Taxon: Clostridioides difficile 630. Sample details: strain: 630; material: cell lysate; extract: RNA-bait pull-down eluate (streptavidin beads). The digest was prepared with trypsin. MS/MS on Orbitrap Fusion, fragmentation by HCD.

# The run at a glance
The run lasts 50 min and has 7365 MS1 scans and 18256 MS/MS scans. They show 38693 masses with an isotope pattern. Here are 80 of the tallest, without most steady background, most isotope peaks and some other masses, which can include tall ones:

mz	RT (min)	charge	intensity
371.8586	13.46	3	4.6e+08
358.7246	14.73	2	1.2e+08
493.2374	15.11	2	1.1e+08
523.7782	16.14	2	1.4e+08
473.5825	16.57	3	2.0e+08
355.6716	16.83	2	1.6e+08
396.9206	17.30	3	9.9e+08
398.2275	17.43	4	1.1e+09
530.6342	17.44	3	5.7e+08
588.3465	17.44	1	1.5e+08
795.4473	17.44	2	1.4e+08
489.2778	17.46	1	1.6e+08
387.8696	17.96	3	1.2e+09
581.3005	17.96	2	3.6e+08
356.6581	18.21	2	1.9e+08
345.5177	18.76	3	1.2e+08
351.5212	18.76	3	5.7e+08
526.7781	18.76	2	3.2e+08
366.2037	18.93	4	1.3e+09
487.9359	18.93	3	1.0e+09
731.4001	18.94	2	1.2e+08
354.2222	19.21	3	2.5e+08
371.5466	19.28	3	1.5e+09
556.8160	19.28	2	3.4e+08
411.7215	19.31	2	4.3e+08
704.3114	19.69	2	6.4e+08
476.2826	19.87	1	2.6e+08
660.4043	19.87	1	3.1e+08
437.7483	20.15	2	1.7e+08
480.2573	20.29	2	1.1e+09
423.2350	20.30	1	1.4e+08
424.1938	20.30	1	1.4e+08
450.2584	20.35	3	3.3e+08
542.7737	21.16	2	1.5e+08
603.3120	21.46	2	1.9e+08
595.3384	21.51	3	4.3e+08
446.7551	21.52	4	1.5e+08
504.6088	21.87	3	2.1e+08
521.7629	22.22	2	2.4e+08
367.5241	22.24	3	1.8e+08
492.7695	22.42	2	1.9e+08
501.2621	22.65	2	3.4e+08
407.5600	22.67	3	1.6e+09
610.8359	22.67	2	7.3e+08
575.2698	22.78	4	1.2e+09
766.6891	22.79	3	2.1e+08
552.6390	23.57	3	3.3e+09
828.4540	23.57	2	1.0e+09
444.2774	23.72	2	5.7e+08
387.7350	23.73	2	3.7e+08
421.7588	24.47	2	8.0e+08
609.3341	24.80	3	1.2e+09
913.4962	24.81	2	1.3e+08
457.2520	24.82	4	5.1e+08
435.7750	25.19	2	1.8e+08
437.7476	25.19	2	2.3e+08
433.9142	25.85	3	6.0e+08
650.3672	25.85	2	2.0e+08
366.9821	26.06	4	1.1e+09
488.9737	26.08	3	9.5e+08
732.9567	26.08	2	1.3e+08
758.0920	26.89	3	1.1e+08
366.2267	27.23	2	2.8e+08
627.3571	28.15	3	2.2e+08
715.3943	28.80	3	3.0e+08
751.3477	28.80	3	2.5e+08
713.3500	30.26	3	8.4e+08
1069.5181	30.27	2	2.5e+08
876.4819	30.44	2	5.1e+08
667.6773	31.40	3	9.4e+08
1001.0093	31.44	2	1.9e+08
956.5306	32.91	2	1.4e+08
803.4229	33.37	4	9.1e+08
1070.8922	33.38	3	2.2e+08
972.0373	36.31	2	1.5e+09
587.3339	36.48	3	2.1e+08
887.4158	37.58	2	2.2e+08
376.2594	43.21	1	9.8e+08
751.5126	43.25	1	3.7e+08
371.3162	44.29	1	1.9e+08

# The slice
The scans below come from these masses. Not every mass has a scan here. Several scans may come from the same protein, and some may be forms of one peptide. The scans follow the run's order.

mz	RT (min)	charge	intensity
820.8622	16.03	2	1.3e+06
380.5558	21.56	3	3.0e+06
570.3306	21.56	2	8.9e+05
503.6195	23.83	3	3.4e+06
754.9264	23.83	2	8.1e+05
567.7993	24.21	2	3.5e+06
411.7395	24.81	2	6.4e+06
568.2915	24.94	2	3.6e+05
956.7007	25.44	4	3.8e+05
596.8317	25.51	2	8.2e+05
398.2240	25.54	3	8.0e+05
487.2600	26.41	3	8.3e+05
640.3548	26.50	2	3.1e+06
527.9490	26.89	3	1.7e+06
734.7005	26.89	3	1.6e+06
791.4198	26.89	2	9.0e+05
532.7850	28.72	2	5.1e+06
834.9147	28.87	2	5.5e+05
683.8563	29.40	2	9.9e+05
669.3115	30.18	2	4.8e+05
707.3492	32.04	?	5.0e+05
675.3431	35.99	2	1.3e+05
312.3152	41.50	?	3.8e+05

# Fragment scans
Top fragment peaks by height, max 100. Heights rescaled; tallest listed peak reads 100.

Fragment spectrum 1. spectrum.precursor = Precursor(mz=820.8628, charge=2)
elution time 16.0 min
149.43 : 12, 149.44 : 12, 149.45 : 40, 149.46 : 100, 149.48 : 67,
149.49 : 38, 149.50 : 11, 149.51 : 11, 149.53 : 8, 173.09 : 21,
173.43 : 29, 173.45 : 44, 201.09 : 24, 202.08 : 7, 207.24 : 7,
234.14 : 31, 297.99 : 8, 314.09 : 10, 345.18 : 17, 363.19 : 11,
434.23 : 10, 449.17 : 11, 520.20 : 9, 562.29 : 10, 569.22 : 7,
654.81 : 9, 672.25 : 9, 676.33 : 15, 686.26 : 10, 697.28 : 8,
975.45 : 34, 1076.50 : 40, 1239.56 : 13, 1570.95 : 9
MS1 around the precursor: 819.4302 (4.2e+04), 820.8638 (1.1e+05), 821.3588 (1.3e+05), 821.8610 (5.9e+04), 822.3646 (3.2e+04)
Candidate: AENSYTGNQNQAESK
Assignment confidence: 99%
Alternative assignments: -
From: Class III stress response-related ATPase, AAA+ superfamily (clpC, Q18CA9)
Peak annotations: 173.09: a2 | 201.09: b2 | 234.14: y2 | 345.18: y3-H2O | 363.19: y3 | 434.23: y4 | 562.29: y5 | 654.81: y12-H2O^2+ | 676.33: y6 | 975.45: y9 | 1076.50: y10 | 1239.56: y11

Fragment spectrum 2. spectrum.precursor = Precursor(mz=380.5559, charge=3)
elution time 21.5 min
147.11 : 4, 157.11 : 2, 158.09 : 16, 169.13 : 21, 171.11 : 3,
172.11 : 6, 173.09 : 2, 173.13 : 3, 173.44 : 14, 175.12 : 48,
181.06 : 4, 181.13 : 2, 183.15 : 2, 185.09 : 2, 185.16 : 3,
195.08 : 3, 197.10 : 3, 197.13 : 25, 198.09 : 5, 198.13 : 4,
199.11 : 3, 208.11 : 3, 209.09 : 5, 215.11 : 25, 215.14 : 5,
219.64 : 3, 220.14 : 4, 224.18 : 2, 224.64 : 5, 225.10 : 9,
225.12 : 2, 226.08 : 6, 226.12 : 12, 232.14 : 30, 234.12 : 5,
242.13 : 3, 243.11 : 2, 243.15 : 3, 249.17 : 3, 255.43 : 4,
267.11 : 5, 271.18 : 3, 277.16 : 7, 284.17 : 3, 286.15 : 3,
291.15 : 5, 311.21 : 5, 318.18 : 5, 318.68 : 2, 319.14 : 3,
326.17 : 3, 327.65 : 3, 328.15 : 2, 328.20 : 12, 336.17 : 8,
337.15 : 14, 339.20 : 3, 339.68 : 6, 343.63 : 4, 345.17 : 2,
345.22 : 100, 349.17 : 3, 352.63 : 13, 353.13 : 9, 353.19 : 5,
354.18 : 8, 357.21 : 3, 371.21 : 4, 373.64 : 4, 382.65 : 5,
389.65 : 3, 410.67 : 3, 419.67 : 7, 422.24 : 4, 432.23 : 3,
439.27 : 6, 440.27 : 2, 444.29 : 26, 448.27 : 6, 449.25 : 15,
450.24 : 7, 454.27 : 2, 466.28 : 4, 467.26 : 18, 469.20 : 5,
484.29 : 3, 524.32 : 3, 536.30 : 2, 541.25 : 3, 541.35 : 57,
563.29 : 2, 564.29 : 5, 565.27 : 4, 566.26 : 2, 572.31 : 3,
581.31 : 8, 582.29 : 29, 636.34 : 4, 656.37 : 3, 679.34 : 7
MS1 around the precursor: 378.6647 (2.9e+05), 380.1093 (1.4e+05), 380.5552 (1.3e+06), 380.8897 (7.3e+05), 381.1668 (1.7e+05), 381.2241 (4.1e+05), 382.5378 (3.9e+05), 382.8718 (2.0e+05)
Candidate: QNKIDPVIGR
Assignment confidence: 99%
Alternative assignments: -
From: Class III stress response-related ATPase, AAA+ superfamily (clpC, Q18CA9)
Peak annotations: 157.11: y1-H2O | 158.09: y1-NH3 | 169.13: PV-CO internal | 171.11: IG internal | 175.12: y1 | 197.13: PV internal | 215.11: a2 | 225.10: b2-H2O | 226.08: b2-NH3 | 232.14: y2 | 243.11: b2 | 243.15: NK internal | 271.18: y5^2+ | 291.15: b5-H2O^2+ | 326.17: IDP internal | 328.20: y3-NH3 | 339.68: b6-H2O^2+ | 345.22: y3 | 353.19: b3-H2O | 354.18: b3-NH3 | 357.21: KID internal | 371.21: b3 | 444.29: y4 | 466.28: b4-H2O | 467.26: b4-NH3 | 484.29: b4 | 524.32: y5-NH3 | 541.35: y5 | 581.31: b5-H2O | 582.29: b5-NH3 | 656.37: y6 | 679.34: b6-NH3

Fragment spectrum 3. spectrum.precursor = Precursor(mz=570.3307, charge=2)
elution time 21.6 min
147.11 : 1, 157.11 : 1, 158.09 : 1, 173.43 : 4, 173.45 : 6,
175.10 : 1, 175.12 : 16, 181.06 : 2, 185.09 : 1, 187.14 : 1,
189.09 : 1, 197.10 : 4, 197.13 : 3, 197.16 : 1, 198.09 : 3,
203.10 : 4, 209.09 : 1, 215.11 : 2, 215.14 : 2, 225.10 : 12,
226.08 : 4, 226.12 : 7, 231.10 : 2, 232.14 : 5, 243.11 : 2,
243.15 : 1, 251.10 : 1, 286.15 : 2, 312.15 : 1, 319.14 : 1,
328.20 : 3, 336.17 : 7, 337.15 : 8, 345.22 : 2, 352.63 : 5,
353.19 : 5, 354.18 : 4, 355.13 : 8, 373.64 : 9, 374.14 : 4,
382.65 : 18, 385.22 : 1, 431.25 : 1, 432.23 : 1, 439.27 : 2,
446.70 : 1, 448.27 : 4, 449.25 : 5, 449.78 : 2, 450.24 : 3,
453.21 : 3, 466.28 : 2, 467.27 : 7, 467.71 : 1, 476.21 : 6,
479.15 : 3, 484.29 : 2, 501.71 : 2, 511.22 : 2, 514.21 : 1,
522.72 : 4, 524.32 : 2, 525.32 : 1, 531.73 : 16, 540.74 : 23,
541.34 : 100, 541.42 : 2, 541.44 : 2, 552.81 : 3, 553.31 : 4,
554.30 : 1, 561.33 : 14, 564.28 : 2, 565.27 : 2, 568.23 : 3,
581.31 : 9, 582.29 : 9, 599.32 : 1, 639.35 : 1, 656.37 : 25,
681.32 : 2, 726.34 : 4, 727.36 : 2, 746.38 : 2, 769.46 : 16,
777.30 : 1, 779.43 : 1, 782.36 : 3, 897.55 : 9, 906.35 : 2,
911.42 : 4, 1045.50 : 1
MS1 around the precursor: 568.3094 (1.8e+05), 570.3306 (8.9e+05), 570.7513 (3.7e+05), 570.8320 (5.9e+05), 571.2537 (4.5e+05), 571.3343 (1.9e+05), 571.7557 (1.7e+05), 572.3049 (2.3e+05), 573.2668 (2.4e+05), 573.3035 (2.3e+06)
The same neutral mass as scan 2, in a different charge state and at about the same time. Shared peaks include that scan's b2, b4, y1, y2, y3, y5 and y6.
Candidate: QNKIDPVIGR
Assignment confidence: 99%
Alternative assignments: -
From: Class III stress response-related ATPase, AAA+ superfamily (clpC, Q18CA9)
Peak annotations: 157.11: y1-H2O | 158.09: y1-NH3 | 175.12: y1 | 197.13: PV internal | 215.11: a2 | 225.10: b2-H2O | 226.08: b2-NH3 | 232.14: y2 | 243.11: b2 | 243.15: NK internal | 312.15: DPV internal | 328.20: y3-NH3 | 345.22: y3 | 353.19: b3-H2O | 354.18: b3-NH3 | 466.28: b4-H2O | 484.29: b4 | 524.32: y5-NH3 | 541.34: y5 | 561.33: p-H2O^2+ | 581.31: b5-H2O | 582.29: b5-NH3 | 599.32: b5 | 639.35: y6-NH3 | 656.37: y6 | 769.46: y7 | 897.55: y8
Looks chimeric with: TEETLDYDR [z=2] - 231.10: b2 | 453.21: y3 | 568.23: y4 | 681.32: y5 | 782.36: y6 | 911.42: y7

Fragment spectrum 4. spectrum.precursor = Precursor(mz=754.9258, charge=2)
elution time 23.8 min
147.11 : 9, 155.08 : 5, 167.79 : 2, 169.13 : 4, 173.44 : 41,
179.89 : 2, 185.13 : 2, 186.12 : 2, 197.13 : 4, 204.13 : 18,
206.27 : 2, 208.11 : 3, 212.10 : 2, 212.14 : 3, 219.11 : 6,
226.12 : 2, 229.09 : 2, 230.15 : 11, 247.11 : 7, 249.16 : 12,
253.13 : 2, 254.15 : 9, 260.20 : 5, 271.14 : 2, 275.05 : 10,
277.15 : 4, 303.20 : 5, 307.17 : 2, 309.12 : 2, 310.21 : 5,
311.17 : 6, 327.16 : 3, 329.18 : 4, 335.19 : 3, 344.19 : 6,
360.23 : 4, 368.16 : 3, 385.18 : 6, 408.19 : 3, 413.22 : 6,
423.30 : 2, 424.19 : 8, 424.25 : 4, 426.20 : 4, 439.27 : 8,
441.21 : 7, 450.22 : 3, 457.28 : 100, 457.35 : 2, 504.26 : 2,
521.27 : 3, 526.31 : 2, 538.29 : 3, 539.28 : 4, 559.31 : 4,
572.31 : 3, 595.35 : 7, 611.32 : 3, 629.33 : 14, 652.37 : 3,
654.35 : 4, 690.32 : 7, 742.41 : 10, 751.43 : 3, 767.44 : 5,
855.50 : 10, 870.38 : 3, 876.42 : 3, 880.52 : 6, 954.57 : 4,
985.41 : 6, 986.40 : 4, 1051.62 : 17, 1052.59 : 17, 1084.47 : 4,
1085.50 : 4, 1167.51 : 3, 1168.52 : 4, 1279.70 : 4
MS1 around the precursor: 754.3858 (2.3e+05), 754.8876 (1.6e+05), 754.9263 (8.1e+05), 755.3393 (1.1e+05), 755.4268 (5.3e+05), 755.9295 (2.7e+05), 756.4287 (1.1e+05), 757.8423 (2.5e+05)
Candidate: TKNNPVLIGDPGVGK
Assignment confidence: 99%
Alternative assignments: -
From: Class III stress response-related ATPase, AAA+ superfamily (clpC, Q18CA9)
Peak annotations: 147.11: y1 | 155.08: PG internal | 169.13: PV-CO internal | 186.12: y2-H2O | 197.13: PV internal | 204.13: y2 | 212.10: NP internal | 212.14: b2-H2O | 229.09: NN internal | 230.15: b2 | 254.15: PGV internal | 303.20: y3 | 310.21: PVL internal | 311.17: NPV internal | 327.16: b3-NH3 | 344.19: b3 | 360.23: y4 | 441.21: b4-NH3 | 457.28: y5 | 526.31: y11^2+ | 572.31: y6 | 595.35: PVLIGD internal | 611.32: y7-H2O | 629.33: y7 | 654.35: b6 | 742.41: y8 | 767.44: b7 | 855.50: y9 | 880.52: b8 | 954.57: y10 | 1051.62: y11 | 1279.70: y13
Looks chimeric with: YIM[Oxidation]VDEYQDTSK [z=2] - 277.15: b2 | 335.19: y3 | 424.19: b3 | 450.22: y4 | 985.41: y8

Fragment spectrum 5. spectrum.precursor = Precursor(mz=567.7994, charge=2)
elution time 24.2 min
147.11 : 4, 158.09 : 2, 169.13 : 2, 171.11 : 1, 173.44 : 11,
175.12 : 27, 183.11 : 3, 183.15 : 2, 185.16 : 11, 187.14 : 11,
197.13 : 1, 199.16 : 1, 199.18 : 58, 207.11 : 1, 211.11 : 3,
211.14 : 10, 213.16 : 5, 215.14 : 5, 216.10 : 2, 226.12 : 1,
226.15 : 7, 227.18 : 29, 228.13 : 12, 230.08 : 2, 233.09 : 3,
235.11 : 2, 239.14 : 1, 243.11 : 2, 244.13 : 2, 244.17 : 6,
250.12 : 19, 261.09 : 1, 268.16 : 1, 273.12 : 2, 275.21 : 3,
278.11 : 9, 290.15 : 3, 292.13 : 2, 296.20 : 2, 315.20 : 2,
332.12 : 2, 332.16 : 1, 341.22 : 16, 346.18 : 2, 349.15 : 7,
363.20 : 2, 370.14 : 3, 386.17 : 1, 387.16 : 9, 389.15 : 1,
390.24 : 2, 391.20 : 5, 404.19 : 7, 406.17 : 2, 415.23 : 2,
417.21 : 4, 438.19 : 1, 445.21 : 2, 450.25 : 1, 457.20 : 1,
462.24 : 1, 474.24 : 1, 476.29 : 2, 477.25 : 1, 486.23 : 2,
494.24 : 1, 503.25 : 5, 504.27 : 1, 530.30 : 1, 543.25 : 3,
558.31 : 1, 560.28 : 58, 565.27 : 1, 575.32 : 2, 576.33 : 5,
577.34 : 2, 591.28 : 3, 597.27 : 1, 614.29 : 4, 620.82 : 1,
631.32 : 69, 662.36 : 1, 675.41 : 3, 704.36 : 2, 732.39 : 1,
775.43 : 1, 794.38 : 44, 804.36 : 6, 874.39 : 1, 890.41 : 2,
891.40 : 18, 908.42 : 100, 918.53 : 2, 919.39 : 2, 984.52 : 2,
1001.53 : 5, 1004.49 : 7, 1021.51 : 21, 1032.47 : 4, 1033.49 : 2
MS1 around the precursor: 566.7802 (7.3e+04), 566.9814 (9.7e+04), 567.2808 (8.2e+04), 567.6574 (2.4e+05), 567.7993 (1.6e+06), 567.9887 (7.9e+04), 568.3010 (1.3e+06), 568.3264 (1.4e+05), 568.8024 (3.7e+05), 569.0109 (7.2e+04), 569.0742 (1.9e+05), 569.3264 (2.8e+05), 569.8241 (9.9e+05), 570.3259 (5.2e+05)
Candidate: ILNYAGVNDR
Assignment confidence: 99%
Alternative assignments: -
From: Class III stress response-related ATPase, AAA+ superfamily (clpC, Q18CA9)
Peak annotations: 158.09: y1-NH3 | 175.12: y1 | 199.18: a2 | 207.11: YA-CO internal | 227.18: b2 | 228.13: LN internal | 230.08: ND internal | 235.11: YA internal | 250.12: NY-CO internal | 273.12: y2-NH3 | 278.11: NY internal | 290.15: y2 | 292.13: YAG internal | 341.22: b3 | 349.15: NYA internal | 386.17: GVND internal | 387.16: y3-NH3 | 391.20: LNY internal | 404.19: y3 | 406.17: NYAG internal | 462.24: LNYA internal | 486.23: y4-NH3 | 503.25: y4 | 543.25: y5-NH3 | 560.28: y5 | 575.32: b5 | 614.29: y6-NH3 | 631.32: y6 | 794.38: y7 | 890.41: y8-H2O | 891.40: y8-NH3 | 908.42: y8 | 1004.49: y9-NH3 | 1021.51: y9

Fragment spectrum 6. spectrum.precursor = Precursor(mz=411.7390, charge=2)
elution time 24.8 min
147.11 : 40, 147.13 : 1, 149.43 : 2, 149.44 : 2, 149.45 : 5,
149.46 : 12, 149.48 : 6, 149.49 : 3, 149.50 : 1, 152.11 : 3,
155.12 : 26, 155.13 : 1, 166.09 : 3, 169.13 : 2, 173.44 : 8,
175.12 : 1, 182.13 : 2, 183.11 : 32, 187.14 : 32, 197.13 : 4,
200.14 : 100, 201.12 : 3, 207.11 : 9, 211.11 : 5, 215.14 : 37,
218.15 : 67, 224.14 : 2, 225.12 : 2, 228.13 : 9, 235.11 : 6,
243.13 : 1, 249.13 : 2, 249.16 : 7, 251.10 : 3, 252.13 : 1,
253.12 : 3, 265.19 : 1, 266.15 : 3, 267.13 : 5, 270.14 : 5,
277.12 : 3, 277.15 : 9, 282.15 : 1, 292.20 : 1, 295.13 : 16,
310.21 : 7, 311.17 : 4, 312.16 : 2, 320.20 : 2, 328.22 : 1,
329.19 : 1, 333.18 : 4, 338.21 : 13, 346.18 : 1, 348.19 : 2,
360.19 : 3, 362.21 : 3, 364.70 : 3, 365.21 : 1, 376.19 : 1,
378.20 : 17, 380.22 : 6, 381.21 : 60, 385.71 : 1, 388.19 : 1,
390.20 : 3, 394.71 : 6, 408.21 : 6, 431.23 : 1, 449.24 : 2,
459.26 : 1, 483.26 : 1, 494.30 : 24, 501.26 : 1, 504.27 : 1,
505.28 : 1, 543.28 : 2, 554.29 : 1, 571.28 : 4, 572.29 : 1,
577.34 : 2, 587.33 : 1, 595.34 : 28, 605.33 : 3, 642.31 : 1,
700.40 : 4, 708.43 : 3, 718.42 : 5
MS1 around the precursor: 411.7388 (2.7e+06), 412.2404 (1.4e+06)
Candidate: NLTLYAK
Assignment confidence: 95%
Alternative assignments: -
From: Class III stress response-related ATPase, AAA+ superfamily (clpC, Q18CA9)
Peak annotations: 147.11: y1 | 187.14: LT-CO internal | 197.13: LT-H2O internal | 200.14: a2 | 201.12: y2-NH3 | 207.11: YA-CO internal | 211.11: b2-NH3 | 215.14: LT internal | 218.15: y2 | 228.13: b2 | 235.11: YA internal | 249.16: LY-CO internal | 277.15: LY internal | 310.21: LTL-H2O internal | 311.17: b3-H2O | 312.16: b3-NH3 | 328.22: LTL internal | 329.19: b3 | 348.19: LYA internal | 360.19: TLY-H2O internal | 378.20: TLY internal | 381.21: y3 | 449.24: TLYA internal | 494.30: y4 | 577.34: y5-H2O | 595.34: y5 | 605.33: b5 | 708.43: y6

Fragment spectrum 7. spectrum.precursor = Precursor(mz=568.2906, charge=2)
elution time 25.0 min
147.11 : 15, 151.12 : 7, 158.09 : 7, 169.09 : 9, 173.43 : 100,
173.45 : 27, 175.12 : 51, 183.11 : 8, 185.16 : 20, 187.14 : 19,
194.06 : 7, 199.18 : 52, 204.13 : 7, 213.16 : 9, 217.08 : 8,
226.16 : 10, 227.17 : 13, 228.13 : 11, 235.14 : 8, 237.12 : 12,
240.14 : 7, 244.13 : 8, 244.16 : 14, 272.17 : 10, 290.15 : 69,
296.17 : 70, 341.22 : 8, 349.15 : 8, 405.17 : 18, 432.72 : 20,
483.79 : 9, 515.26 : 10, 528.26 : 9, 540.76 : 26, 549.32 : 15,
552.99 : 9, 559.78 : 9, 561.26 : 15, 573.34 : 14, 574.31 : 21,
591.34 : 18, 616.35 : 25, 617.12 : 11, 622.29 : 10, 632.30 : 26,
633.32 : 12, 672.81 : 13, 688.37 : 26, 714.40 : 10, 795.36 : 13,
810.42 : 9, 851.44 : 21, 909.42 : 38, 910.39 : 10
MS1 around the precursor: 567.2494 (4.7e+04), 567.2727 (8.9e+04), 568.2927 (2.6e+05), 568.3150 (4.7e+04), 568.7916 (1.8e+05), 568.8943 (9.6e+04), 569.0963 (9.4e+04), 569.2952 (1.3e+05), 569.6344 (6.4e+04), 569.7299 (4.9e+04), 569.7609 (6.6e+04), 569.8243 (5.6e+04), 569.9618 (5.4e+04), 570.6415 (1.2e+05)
Compared with scan 5, this peptide measures about 0.98 Da heavier. The peaks in common include scan 5's b2, b3, y1 and y2. Shifted by that mass: scan 5's y3 to 405.17, y5 to 561.26, y6 to 632.30, y7 to 795.36, y8 to 909.42.
Candidate: ILNYAGVN[Deamidated]DR
Assignment confidence: 99%
Alternative assignments: -
From: Class III stress response-related ATPase, AAA+ superfamily (clpC, Q18CA9)
Peak annotations: 158.09: y1-NH3 | 175.12: y1 | 199.18: a2 | 227.17: b2 | 228.13: AGV internal | 290.15: y2 | 341.22: b3 | 405.17: y3 | 559.78: p-NH3^2+ | 561.26: y5 | 632.30: y6 | 795.36: y7 | 909.42: y8

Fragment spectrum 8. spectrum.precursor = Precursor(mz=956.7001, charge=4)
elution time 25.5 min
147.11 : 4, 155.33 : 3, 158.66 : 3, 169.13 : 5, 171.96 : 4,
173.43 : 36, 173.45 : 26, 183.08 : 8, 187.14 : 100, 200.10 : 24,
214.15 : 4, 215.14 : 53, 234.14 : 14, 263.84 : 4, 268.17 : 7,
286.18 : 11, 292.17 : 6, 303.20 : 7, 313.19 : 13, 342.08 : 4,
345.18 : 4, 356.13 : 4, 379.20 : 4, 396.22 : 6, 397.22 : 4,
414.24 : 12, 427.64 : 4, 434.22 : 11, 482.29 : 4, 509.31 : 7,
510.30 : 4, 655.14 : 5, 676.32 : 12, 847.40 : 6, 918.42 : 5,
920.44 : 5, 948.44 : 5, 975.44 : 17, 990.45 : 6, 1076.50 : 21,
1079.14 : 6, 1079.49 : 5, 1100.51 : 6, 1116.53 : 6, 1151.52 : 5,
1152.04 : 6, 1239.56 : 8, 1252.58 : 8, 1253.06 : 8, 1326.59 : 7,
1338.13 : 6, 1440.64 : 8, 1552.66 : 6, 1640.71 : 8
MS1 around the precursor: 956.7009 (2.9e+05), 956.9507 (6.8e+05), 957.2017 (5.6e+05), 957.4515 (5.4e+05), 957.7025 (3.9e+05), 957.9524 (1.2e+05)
Against scan 1, this peptide measures about 2183.06 Da heavier. Recurring here: scan 1's y2, y4, y6, y9, y10 and y11.
Candidate: TLAQLTIDM[Oxidation]M[Oxidation]GISDKNQYKAENSYTGNQNQAESK
Assignment confidence: 90%
Alternative assignments: -
From: Class III stress response-related ATPase, AAA+ superfamily (clpC, Q18CA9)
Peak annotations: 147.11: y1 | 187.14: a2 | 200.10: AQ internal | 215.14: b2 | 234.14: y2 | 268.17: b3-H2O | 286.18: b3 | 292.17: YK internal | 313.19: LAQ internal | 345.18: y3-H2O | 396.22: b4-H2O | 414.24: b4 | 434.22: y4 | 509.31: b5-H2O | 510.30: b5-NH3 | 676.32: y6 | 918.42: y8 | 975.44: y9 | 1076.50: y10 | 1151.52: y20^2+ | 1239.56: y11 | 1252.58: y22^2+ | 1326.59: y12 | 1440.64: y13 | 1552.66: y14-NH3 | 1640.71: y15

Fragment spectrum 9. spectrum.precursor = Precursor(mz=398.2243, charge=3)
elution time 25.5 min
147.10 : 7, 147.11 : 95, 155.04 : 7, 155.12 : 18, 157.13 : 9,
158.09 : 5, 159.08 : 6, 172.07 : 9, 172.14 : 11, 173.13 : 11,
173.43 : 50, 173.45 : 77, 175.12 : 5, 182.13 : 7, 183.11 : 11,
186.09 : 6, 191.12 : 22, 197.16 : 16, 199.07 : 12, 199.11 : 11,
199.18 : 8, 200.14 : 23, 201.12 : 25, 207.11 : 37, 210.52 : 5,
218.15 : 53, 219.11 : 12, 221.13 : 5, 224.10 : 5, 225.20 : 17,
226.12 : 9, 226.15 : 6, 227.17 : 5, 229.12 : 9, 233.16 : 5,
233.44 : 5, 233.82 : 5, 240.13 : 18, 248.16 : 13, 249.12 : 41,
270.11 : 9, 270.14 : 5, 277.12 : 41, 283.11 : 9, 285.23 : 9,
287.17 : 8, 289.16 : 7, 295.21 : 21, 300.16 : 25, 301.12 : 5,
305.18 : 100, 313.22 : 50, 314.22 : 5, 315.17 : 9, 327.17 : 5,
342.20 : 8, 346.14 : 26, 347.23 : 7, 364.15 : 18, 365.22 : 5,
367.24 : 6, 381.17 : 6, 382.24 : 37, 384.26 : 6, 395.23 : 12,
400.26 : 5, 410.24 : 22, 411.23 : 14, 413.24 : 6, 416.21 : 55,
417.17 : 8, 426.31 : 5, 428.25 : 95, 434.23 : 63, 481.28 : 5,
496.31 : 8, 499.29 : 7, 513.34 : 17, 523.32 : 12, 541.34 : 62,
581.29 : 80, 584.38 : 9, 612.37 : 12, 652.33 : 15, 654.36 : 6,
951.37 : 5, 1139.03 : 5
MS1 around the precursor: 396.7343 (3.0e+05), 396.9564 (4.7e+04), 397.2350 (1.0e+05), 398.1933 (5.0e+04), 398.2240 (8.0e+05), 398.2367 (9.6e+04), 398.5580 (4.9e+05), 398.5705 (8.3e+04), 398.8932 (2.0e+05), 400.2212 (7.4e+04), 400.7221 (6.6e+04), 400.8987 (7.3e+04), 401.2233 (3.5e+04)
Candidate: KAIDLAFESAK
Assignment confidence: 99%
Alternative assignments: -
From: Class III stress response-related ATPase, AAA+ superfamily (clpC, Q18CA9)
Peak annotations: 147.11: y1 | 159.08: SA internal | 172.14: a2 | 182.13: b2-H2O | 183.11: b2-NH3 | 191.12: AF-CO internal | 200.14: b2 | 201.12: y2-NH3 | 218.15: y2 | 219.11: AF internal | 229.12: ID internal | 249.12: FE-CO internal | 277.12: FE internal | 285.23: a3 | 287.17: y3-H2O | 295.21: b3-H2O | 300.16: AID internal | 305.18: y3 | 313.22: b3 | 342.20: IDL internal | 346.14: FES-H2O internal | 364.15: FES internal | 400.26: a4 | 410.24: b4-H2O | 411.23: b4-NH3 | 413.24: AIDL internal | 416.21: y4-H2O | 428.25: b4 | 434.23: y4 | 513.34: a5 | 523.32: b5-H2O | 541.34: b5 | 581.29: y5 | 584.38: a6 | 612.37: b6 | 652.33: y6

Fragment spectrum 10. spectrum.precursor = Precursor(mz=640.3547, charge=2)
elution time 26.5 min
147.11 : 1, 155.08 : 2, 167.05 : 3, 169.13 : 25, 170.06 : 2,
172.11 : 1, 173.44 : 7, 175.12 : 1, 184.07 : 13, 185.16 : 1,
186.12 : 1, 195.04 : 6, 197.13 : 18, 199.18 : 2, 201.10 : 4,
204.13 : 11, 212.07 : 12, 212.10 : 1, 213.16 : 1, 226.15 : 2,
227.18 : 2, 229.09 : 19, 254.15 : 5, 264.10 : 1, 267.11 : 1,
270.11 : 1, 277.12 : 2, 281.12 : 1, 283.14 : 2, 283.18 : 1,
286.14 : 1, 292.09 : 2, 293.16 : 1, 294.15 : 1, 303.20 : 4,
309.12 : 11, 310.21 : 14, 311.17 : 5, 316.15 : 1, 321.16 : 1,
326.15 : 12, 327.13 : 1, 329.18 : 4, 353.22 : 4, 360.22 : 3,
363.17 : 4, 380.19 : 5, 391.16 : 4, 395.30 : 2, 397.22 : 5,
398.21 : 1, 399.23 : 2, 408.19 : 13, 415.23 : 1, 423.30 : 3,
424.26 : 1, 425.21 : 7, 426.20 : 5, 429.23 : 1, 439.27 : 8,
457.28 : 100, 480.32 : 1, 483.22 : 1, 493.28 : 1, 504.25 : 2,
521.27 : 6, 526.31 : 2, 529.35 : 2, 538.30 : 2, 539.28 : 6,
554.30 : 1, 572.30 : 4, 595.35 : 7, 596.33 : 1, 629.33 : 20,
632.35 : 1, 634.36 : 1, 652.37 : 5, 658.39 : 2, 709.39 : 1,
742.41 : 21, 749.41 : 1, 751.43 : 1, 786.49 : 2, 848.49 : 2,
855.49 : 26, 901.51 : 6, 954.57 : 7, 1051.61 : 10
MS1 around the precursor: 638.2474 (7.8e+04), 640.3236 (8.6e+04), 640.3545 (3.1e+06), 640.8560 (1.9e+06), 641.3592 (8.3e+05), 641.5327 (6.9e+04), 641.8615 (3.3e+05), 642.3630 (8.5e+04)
Compared with scan 4, the neutral mass is about 229.14 Da lighter. Recurring here: that scan's y5, y6, y7, y8, y9, y10, y11 and y11^2+. Shifted by that mass: that scan's b6 to 425.21 (b4 here), b7 to 538.30 (b5 here).
Candidate: NNPVLIGDPGVGK
Assignment confidence: 99%
Alternative assignments: -
From: Class III stress response-related ATPase, AAA+ superfamily (clpC, Q18CA9)
Peak annotations: 147.11: y1 | 155.08: PG internal | 169.13: PV-CO internal | 185.16: VL-CO internal | 186.12: y2-H2O | 197.13: PV internal | 199.18: LI-CO internal | 201.10: a2 | 204.13: y2 | 212.07: b2-NH3 | 212.10: NP internal | 213.16: VL internal | 227.18: LI internal | 229.09: b2 | 254.15: PGV internal | 270.11: GDP internal | 286.14: IGD internal | 303.20: y3 | 309.12: b3-NH3 | 310.21: PVL internal | 311.17: NPV internal | 326.15: b3 | 327.13: GDPG internal | 360.22: y4 | 397.22: a4 | 399.23: LIGD internal | 408.19: b4-NH3 | 423.30: PVLI internal | 424.26: NPVL internal | 425.21: b4 | 457.28: y5 | 480.32: PVLIG internal | 521.27: b5-NH3 | 526.31: y11^2+ | 538.30: b5 | 554.30: y6-H2O | 572.30: y6 | 595.35: PVLIGD internal | 629.33: y7 | 634.36: b6-NH3 | 742.41: y8 | 855.49: y9 | 954.57: y10 | 1051.61: y11

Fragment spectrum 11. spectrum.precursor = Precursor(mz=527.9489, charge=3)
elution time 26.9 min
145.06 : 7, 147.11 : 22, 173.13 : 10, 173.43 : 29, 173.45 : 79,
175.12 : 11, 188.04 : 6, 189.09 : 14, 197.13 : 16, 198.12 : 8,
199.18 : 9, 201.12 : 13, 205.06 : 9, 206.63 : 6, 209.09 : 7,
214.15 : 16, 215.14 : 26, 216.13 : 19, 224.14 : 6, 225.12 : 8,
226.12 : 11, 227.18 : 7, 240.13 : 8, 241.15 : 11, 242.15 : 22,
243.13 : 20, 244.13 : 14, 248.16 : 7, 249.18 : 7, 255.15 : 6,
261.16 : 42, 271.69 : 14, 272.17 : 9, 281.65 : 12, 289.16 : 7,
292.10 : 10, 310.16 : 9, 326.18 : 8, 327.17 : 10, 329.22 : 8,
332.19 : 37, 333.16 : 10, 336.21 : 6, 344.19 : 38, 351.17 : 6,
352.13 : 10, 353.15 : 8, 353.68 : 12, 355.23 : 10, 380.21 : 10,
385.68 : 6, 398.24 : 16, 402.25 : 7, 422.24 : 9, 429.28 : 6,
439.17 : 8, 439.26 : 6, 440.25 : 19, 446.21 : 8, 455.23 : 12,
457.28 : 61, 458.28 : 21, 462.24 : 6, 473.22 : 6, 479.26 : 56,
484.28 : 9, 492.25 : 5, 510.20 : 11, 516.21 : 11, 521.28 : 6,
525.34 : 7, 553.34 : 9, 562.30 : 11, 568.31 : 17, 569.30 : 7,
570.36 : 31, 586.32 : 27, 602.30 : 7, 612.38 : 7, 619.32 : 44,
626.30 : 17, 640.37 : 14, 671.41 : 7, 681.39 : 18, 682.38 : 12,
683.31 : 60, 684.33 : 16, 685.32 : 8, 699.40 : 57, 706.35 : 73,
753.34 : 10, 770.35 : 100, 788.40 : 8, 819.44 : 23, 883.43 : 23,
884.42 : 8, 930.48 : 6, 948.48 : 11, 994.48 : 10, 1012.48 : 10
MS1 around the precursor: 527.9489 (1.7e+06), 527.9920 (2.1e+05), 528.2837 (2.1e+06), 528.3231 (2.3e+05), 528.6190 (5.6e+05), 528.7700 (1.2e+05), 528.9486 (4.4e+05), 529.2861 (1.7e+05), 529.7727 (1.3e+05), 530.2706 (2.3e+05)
Candidate: SKQILELSGM[Oxidation]FANK
Assignment confidence: 99%
Alternative assignments: -
From: Class III stress response-related ATPase, AAA+ superfamily (clpC, Q18CA9)
Peak annotations: 145.06: SG internal | 147.11: y1 | 173.13: LS-CO internal | 198.12: b2-H2O | 199.18: IL-CO internal | 201.12: LS internal | 205.06: GM[Oxidation] internal | 214.15: QI-CO internal | 215.14: LE-CO internal | 216.13: b2 | 225.12: LE-H2O internal | 227.18: IL internal | 240.13: y4^2+ | 242.15: QI internal | 243.13: LE internal | 244.13: y2-NH3 | 261.16: y2 | 292.10: SGM[Oxidation] internal | 326.18: b3-H2O | 327.17: b3-NH3 | 332.19: y3 | 333.16: FAN internal | 344.19: b3 | 352.13: GM[Oxidation]F internal | 353.68: y7-CH4SO^2+ | 355.23: QIL internal | 385.68: y7^2+ | 398.24: b7-NH3^2+ | 429.28: a4 | 439.26: b4-H2O | 440.25: b4-NH3 | 457.28: b4 | 462.24: y4-NH3 | 479.26: y4 | 484.28: QILE internal | 553.34: b5-NH3 | 562.30: y5-CH4SO | 570.36: b5 | 619.32: y6-CH4SO | 626.30: y5 | 671.41: a6 | 681.39: b6-H2O | 682.38: b6-NH3 | 683.31: y6 | 699.40: b6 | 706.35: y7-CH4SO | 770.35: y7 | 819.44: y8-CH4SO | 883.43: y8 | 948.48: y9-CH4SO | 994.48: y9-H2O | 1012.48: y9

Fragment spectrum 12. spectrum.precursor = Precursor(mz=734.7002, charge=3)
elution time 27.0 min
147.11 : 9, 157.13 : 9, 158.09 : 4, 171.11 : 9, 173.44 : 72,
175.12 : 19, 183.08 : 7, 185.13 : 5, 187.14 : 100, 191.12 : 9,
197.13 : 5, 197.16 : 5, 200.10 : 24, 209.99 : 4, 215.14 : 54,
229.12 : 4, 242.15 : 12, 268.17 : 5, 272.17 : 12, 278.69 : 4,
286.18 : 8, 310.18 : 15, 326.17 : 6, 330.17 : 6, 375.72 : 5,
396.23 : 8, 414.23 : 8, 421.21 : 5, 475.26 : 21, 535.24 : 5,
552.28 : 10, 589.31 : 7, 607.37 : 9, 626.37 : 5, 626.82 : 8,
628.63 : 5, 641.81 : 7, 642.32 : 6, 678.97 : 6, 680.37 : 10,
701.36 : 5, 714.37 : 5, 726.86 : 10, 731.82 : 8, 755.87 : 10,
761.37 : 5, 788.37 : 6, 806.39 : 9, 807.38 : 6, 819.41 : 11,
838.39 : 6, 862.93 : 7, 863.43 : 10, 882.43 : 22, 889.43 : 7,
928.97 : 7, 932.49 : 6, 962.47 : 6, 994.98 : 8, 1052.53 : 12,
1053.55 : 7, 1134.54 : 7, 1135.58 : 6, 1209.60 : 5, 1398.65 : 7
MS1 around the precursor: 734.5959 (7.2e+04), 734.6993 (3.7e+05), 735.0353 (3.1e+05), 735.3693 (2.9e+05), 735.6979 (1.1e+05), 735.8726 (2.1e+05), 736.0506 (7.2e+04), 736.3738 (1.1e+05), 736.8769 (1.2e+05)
Against scan 8, this peptide measures about 1621.69 Da lighter. The peaks in common include that scan's b2, b3, b4 and y1.
Candidate: TLAQLTIDM[Oxidation]M[Oxidation]GISDKNQYK
Assignment confidence: 99%
Alternative assignments: -
From: Class III stress response-related ATPase, AAA+ superfamily (clpC, Q18CA9)
Peak annotations: 147.11: y1 | 187.14: a2 | 197.13: b2-H2O | 215.14: b2 | 268.17: b3-H2O | 286.18: b3 | 310.18: y2 | 330.17: TID internal | 396.23: b4-H2O | 414.23: b4 | 421.21: y3-NH3 | 552.28: y4 | 680.37: y5 | 806.39: y14-CH4SO^2+ | 838.39: y14^2+ | 882.43: y7 | 1052.53: y9 | 1135.58: y10-CH4SO

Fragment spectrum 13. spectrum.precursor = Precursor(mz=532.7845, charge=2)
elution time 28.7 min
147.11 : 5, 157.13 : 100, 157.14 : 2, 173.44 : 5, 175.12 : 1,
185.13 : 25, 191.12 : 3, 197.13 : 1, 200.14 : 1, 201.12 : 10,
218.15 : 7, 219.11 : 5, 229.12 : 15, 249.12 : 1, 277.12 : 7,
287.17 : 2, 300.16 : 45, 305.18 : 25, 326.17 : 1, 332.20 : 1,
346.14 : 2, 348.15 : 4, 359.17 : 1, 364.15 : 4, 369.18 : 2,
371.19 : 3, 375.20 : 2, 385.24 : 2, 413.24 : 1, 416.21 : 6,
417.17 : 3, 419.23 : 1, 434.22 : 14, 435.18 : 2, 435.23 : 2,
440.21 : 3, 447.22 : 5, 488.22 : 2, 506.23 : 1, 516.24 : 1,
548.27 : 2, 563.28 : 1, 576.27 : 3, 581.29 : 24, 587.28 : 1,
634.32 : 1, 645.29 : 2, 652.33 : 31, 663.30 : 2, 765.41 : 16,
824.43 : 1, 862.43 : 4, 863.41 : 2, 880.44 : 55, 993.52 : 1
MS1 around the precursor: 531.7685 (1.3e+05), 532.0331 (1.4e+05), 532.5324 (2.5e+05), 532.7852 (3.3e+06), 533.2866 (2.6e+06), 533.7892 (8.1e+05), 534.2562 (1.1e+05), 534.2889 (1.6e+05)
Against scan 9, the neutral mass is about 128.10 Da lighter. Recurring here: that scan's y1, y2, y3, y4, y5 and y6. Moved by the same mass: that scan's b3 to 185.13 (b2 here), b4 to 300.16 (b3 here), b5 to 413.24 (b4 here).
Candidate: AIDLAFESAK
Assignment confidence: 99%
Alternative assignments: -
From: Class III stress response-related ATPase, AAA+ superfamily (clpC, Q18CA9)
Peak annotations: 147.11: y1 | 157.13: a2 | 185.13: b2 | 191.12: AF-CO internal | 200.14: y2-H2O | 201.12: y2-NH3 | 218.15: y2 | 219.11: AF internal | 229.12: ID internal | 249.12: FE-CO internal | 277.12: FE internal | 287.17: y3-H2O | 300.16: b3 | 305.18: y3 | 332.20: LAF internal | 346.14: FES-H2O internal | 348.15: AFE internal | 364.15: FES internal | 385.24: a4 | 413.24: b4 | 416.21: y4-H2O | 434.22: y4 | 447.22: DLAF internal | 563.28: y5-H2O | 581.29: y5 | 634.32: y6-H2O | 652.33: y6 | 765.41: y7 | 862.43: y8-H2O | 863.41: y8-NH3 | 880.44: y8 | 993.52: y9

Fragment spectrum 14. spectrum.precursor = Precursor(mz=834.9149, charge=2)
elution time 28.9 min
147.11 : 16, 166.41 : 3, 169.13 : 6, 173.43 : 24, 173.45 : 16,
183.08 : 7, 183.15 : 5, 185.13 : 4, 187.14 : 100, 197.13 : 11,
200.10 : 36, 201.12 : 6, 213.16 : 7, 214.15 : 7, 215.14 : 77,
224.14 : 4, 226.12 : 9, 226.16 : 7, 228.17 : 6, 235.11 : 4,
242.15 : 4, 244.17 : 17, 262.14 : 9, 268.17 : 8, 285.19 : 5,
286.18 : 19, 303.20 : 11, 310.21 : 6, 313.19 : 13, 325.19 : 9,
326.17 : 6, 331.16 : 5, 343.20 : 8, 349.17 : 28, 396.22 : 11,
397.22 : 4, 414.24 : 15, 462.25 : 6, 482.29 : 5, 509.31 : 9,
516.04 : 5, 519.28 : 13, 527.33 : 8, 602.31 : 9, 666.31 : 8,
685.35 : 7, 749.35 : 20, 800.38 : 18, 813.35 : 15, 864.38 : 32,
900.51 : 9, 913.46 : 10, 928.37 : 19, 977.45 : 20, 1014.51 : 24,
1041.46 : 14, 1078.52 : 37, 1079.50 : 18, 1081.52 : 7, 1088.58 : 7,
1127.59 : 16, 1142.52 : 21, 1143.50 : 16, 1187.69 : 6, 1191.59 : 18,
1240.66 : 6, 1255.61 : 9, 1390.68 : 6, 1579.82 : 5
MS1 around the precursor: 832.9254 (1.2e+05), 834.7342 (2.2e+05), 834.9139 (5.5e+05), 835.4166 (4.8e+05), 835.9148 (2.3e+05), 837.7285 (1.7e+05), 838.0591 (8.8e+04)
Against scan 12, this peptide measures about 533.26 Da lighter. Shared peaks include that scan's b2, b3, b4 and y1. Moved by the same mass: that scan's y7 to 349.17 (y3 here), y9 to 519.28 (y5 here).
Candidate: TLAQLTIDM[Oxidation]M[Oxidation]GISDK
Assignment confidence: 99%
Alternative assignments: -
From: Class III stress response-related ATPase, AAA+ superfamily (clpC, Q18CA9)
Peak annotations: 147.11: y1 | 185.13: LA internal | 187.14: a2 | 197.13: b2-H2O | 200.10: AQ internal | 201.12: IS internal | 214.15: QL-CO internal | 215.14: b2 | 242.15: QL internal | 262.14: y2 | 268.17: b3-H2O | 286.18: b3 | 313.19: LAQ internal | 325.19: QLT-H2O internal | 331.16: y3-H2O | 343.20: QLT internal | 349.17: y3 | 396.22: b4-H2O | 414.24: b4 | 462.25: y4 | 509.31: b5-H2O | 519.28: y5 | 602.31: y6-CH4SO | 666.31: y6 | 749.35: y7-CH4SO | 813.35: y7 | 864.38: y8-CH4SO | 928.37: y8 | 1041.46: y9 | 1142.52: y10 | 1191.59: y11-CH4SO | 1390.68: y13-CH4SO

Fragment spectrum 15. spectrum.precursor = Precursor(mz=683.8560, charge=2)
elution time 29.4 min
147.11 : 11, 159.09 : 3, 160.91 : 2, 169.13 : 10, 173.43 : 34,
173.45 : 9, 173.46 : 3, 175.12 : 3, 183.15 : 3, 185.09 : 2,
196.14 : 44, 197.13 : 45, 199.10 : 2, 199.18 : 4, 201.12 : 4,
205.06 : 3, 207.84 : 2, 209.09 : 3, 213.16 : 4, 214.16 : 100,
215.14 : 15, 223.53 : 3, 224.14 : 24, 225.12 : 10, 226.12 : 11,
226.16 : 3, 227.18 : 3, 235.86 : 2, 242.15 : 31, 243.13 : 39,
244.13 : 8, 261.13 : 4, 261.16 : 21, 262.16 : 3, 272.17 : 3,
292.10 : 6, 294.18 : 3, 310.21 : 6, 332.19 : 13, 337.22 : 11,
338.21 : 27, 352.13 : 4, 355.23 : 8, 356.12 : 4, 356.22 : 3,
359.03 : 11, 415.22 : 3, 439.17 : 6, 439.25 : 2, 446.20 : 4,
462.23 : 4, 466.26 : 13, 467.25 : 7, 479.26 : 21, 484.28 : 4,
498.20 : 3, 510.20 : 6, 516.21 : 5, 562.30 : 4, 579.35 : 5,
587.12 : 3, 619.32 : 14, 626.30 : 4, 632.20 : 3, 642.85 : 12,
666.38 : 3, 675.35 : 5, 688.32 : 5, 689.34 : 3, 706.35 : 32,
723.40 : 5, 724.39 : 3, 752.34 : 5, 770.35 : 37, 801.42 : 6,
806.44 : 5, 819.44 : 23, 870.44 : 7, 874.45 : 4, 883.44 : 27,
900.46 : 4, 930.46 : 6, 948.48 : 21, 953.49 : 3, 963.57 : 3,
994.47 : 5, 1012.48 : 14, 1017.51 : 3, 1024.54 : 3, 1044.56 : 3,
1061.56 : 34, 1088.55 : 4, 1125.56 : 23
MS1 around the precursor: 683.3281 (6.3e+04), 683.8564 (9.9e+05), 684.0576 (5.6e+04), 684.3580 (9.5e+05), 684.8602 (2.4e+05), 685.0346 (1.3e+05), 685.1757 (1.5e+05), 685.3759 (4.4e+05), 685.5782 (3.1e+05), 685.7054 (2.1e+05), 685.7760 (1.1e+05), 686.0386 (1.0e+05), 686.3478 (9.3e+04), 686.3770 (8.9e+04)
Compared with scan 11, this peptide measures about 215.13 Da lighter. Shared peaks include scan 11's y1, y2, y3, y4, y5, y7, y8 and y9. Shifted by that mass: that scan's b4 to 242.15 (b2 here), b5 to 355.23 (b3 here), b6 to 484.28 (b4 here).
Candidate: QILELSGM[Oxidation]FANK
Assignment confidence: 99%
Alternative assignments: -
From: Class III stress response-related ATPase, AAA+ superfamily (clpC, Q18CA9)
Peak annotations: 147.11: y1 | 199.18: IL-CO internal | 201.12: LS internal | 205.06: GM[Oxidation] internal | 214.16: a2 | 215.14: LE-CO internal | 224.14: b2-H2O | 225.12: b2-NH3 | 227.18: IL internal | 242.15: b2 | 243.13: LE internal | 244.13: y2-NH3 | 261.16: y2 | 292.10: SGM[Oxidation] internal | 332.19: y3 | 337.22: b3-H2O | 338.21: b3-NH3 | 352.13: GM[Oxidation]F internal | 355.23: b3 | 356.22: ILE internal | 439.17: SGM[Oxidation]F internal | 462.23: y4-NH3 | 466.26: b4-H2O | 467.25: b4-NH3 | 479.26: y4 | 484.28: b4 | 579.35: b5-H2O | 619.32: y6-CH4SO | 626.30: y5 | 666.38: b6-H2O | 675.35: p-NH3^2+ | 706.35: y7-CH4SO | 723.40: b7-H2O | 724.39: b7-NH3 | 752.34: y7-H2O | 770.35: y7 | 819.44: y8-CH4SO | 870.44: b8-H2O | 883.44: y8 | 948.48: y9-CH4SO | 994.47: y9-H2O | 1012.48: y9 | 1017.51: b9-H2O | 1061.56: y10-CH4SO | 1088.55: b10-H2O | 1125.56: y10

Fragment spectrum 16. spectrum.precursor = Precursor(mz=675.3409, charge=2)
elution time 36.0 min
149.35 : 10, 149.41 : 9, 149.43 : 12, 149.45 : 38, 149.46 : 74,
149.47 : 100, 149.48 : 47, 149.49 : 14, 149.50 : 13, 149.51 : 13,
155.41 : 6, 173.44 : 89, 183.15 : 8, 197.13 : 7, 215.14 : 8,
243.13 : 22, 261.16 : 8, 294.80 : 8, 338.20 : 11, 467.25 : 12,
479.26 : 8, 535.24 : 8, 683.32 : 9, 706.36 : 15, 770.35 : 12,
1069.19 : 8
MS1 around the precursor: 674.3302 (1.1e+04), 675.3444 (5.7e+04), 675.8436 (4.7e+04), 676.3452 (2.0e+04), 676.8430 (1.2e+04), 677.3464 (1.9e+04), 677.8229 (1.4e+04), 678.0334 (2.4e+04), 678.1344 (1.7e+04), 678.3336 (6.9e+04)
Compared with scan 15, this peptide measures about 17.03 Da lighter. Recurring here: that scan's y2, y4 and y7. Moved by the same mass: scan 15's b3 to 338.20, b4 to 467.25.
Candidate: [Gln->pyro-Glu]-QILELSGM[Oxidation]FANK
Assignment confidence: 90%
Alternative assignments: -
From: Class III stress response-related ATPase, AAA+ superfamily (clpC, Q18CA9)
Peak annotations: 197.13: a2 | 261.16: y2 | 338.20: b3 | 467.25: b4 | 479.26: y4 | 683.32: y6 | 770.35: y7

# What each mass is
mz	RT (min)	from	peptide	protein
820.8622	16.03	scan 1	AENSYTGNQNQAESK	clpC
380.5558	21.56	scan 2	QNKIDPVIGR	clpC
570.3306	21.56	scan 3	QNKIDPVIGR	clpC
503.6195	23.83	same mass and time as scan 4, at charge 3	TKNNPVLIGDPGVGK	clpC
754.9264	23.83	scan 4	TKNNPVLIGDPGVGK	clpC
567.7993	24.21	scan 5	ILNYAGVNDR	clpC
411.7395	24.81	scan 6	NLTLYAK	clpC
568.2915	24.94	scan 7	ILNYAGVN[Deamidated]DR	clpC
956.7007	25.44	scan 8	TLAQLTIDM[Oxidation]M[Oxidation]GISDKNQYKAENSYTGNQNQAESK	clpC
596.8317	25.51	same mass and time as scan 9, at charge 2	KAIDLAFESAK	clpC
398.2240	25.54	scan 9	KAIDLAFESAK	clpC
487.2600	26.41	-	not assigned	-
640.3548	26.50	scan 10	NNPVLIGDPGVGK	clpC
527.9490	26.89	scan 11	SKQILELSGM[Oxidation]FANK	clpC
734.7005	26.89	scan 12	TLAQLTIDM[Oxidation]M[Oxidation]GISDKNQYK	clpC
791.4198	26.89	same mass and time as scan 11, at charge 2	SKQILELSGM[Oxidation]FANK	clpC
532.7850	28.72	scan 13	AIDLAFESAK	clpC
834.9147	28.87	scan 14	TLAQLTIDM[Oxidation]M[Oxidation]GISDK	clpC
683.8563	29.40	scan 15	QILELSGM[Oxidation]FANK	clpC
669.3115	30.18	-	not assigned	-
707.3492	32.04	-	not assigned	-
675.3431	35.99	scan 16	[Gln->pyro-Glu]-QILELSGM[Oxidation]FANK	clpC
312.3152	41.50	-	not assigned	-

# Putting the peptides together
- Scans 1, 2, 3, 4, 5, 6, 7, 8, 9, 10, 11, 12, 13, 14, 15 and 16: 13 peptides of Class III stress response-related ATPase, AAA+ superfamily (clpC, Q18CA9). These scans cover residues 12-22, 84-97, 123-166, 174-190 and 205-219 of its 815 residues.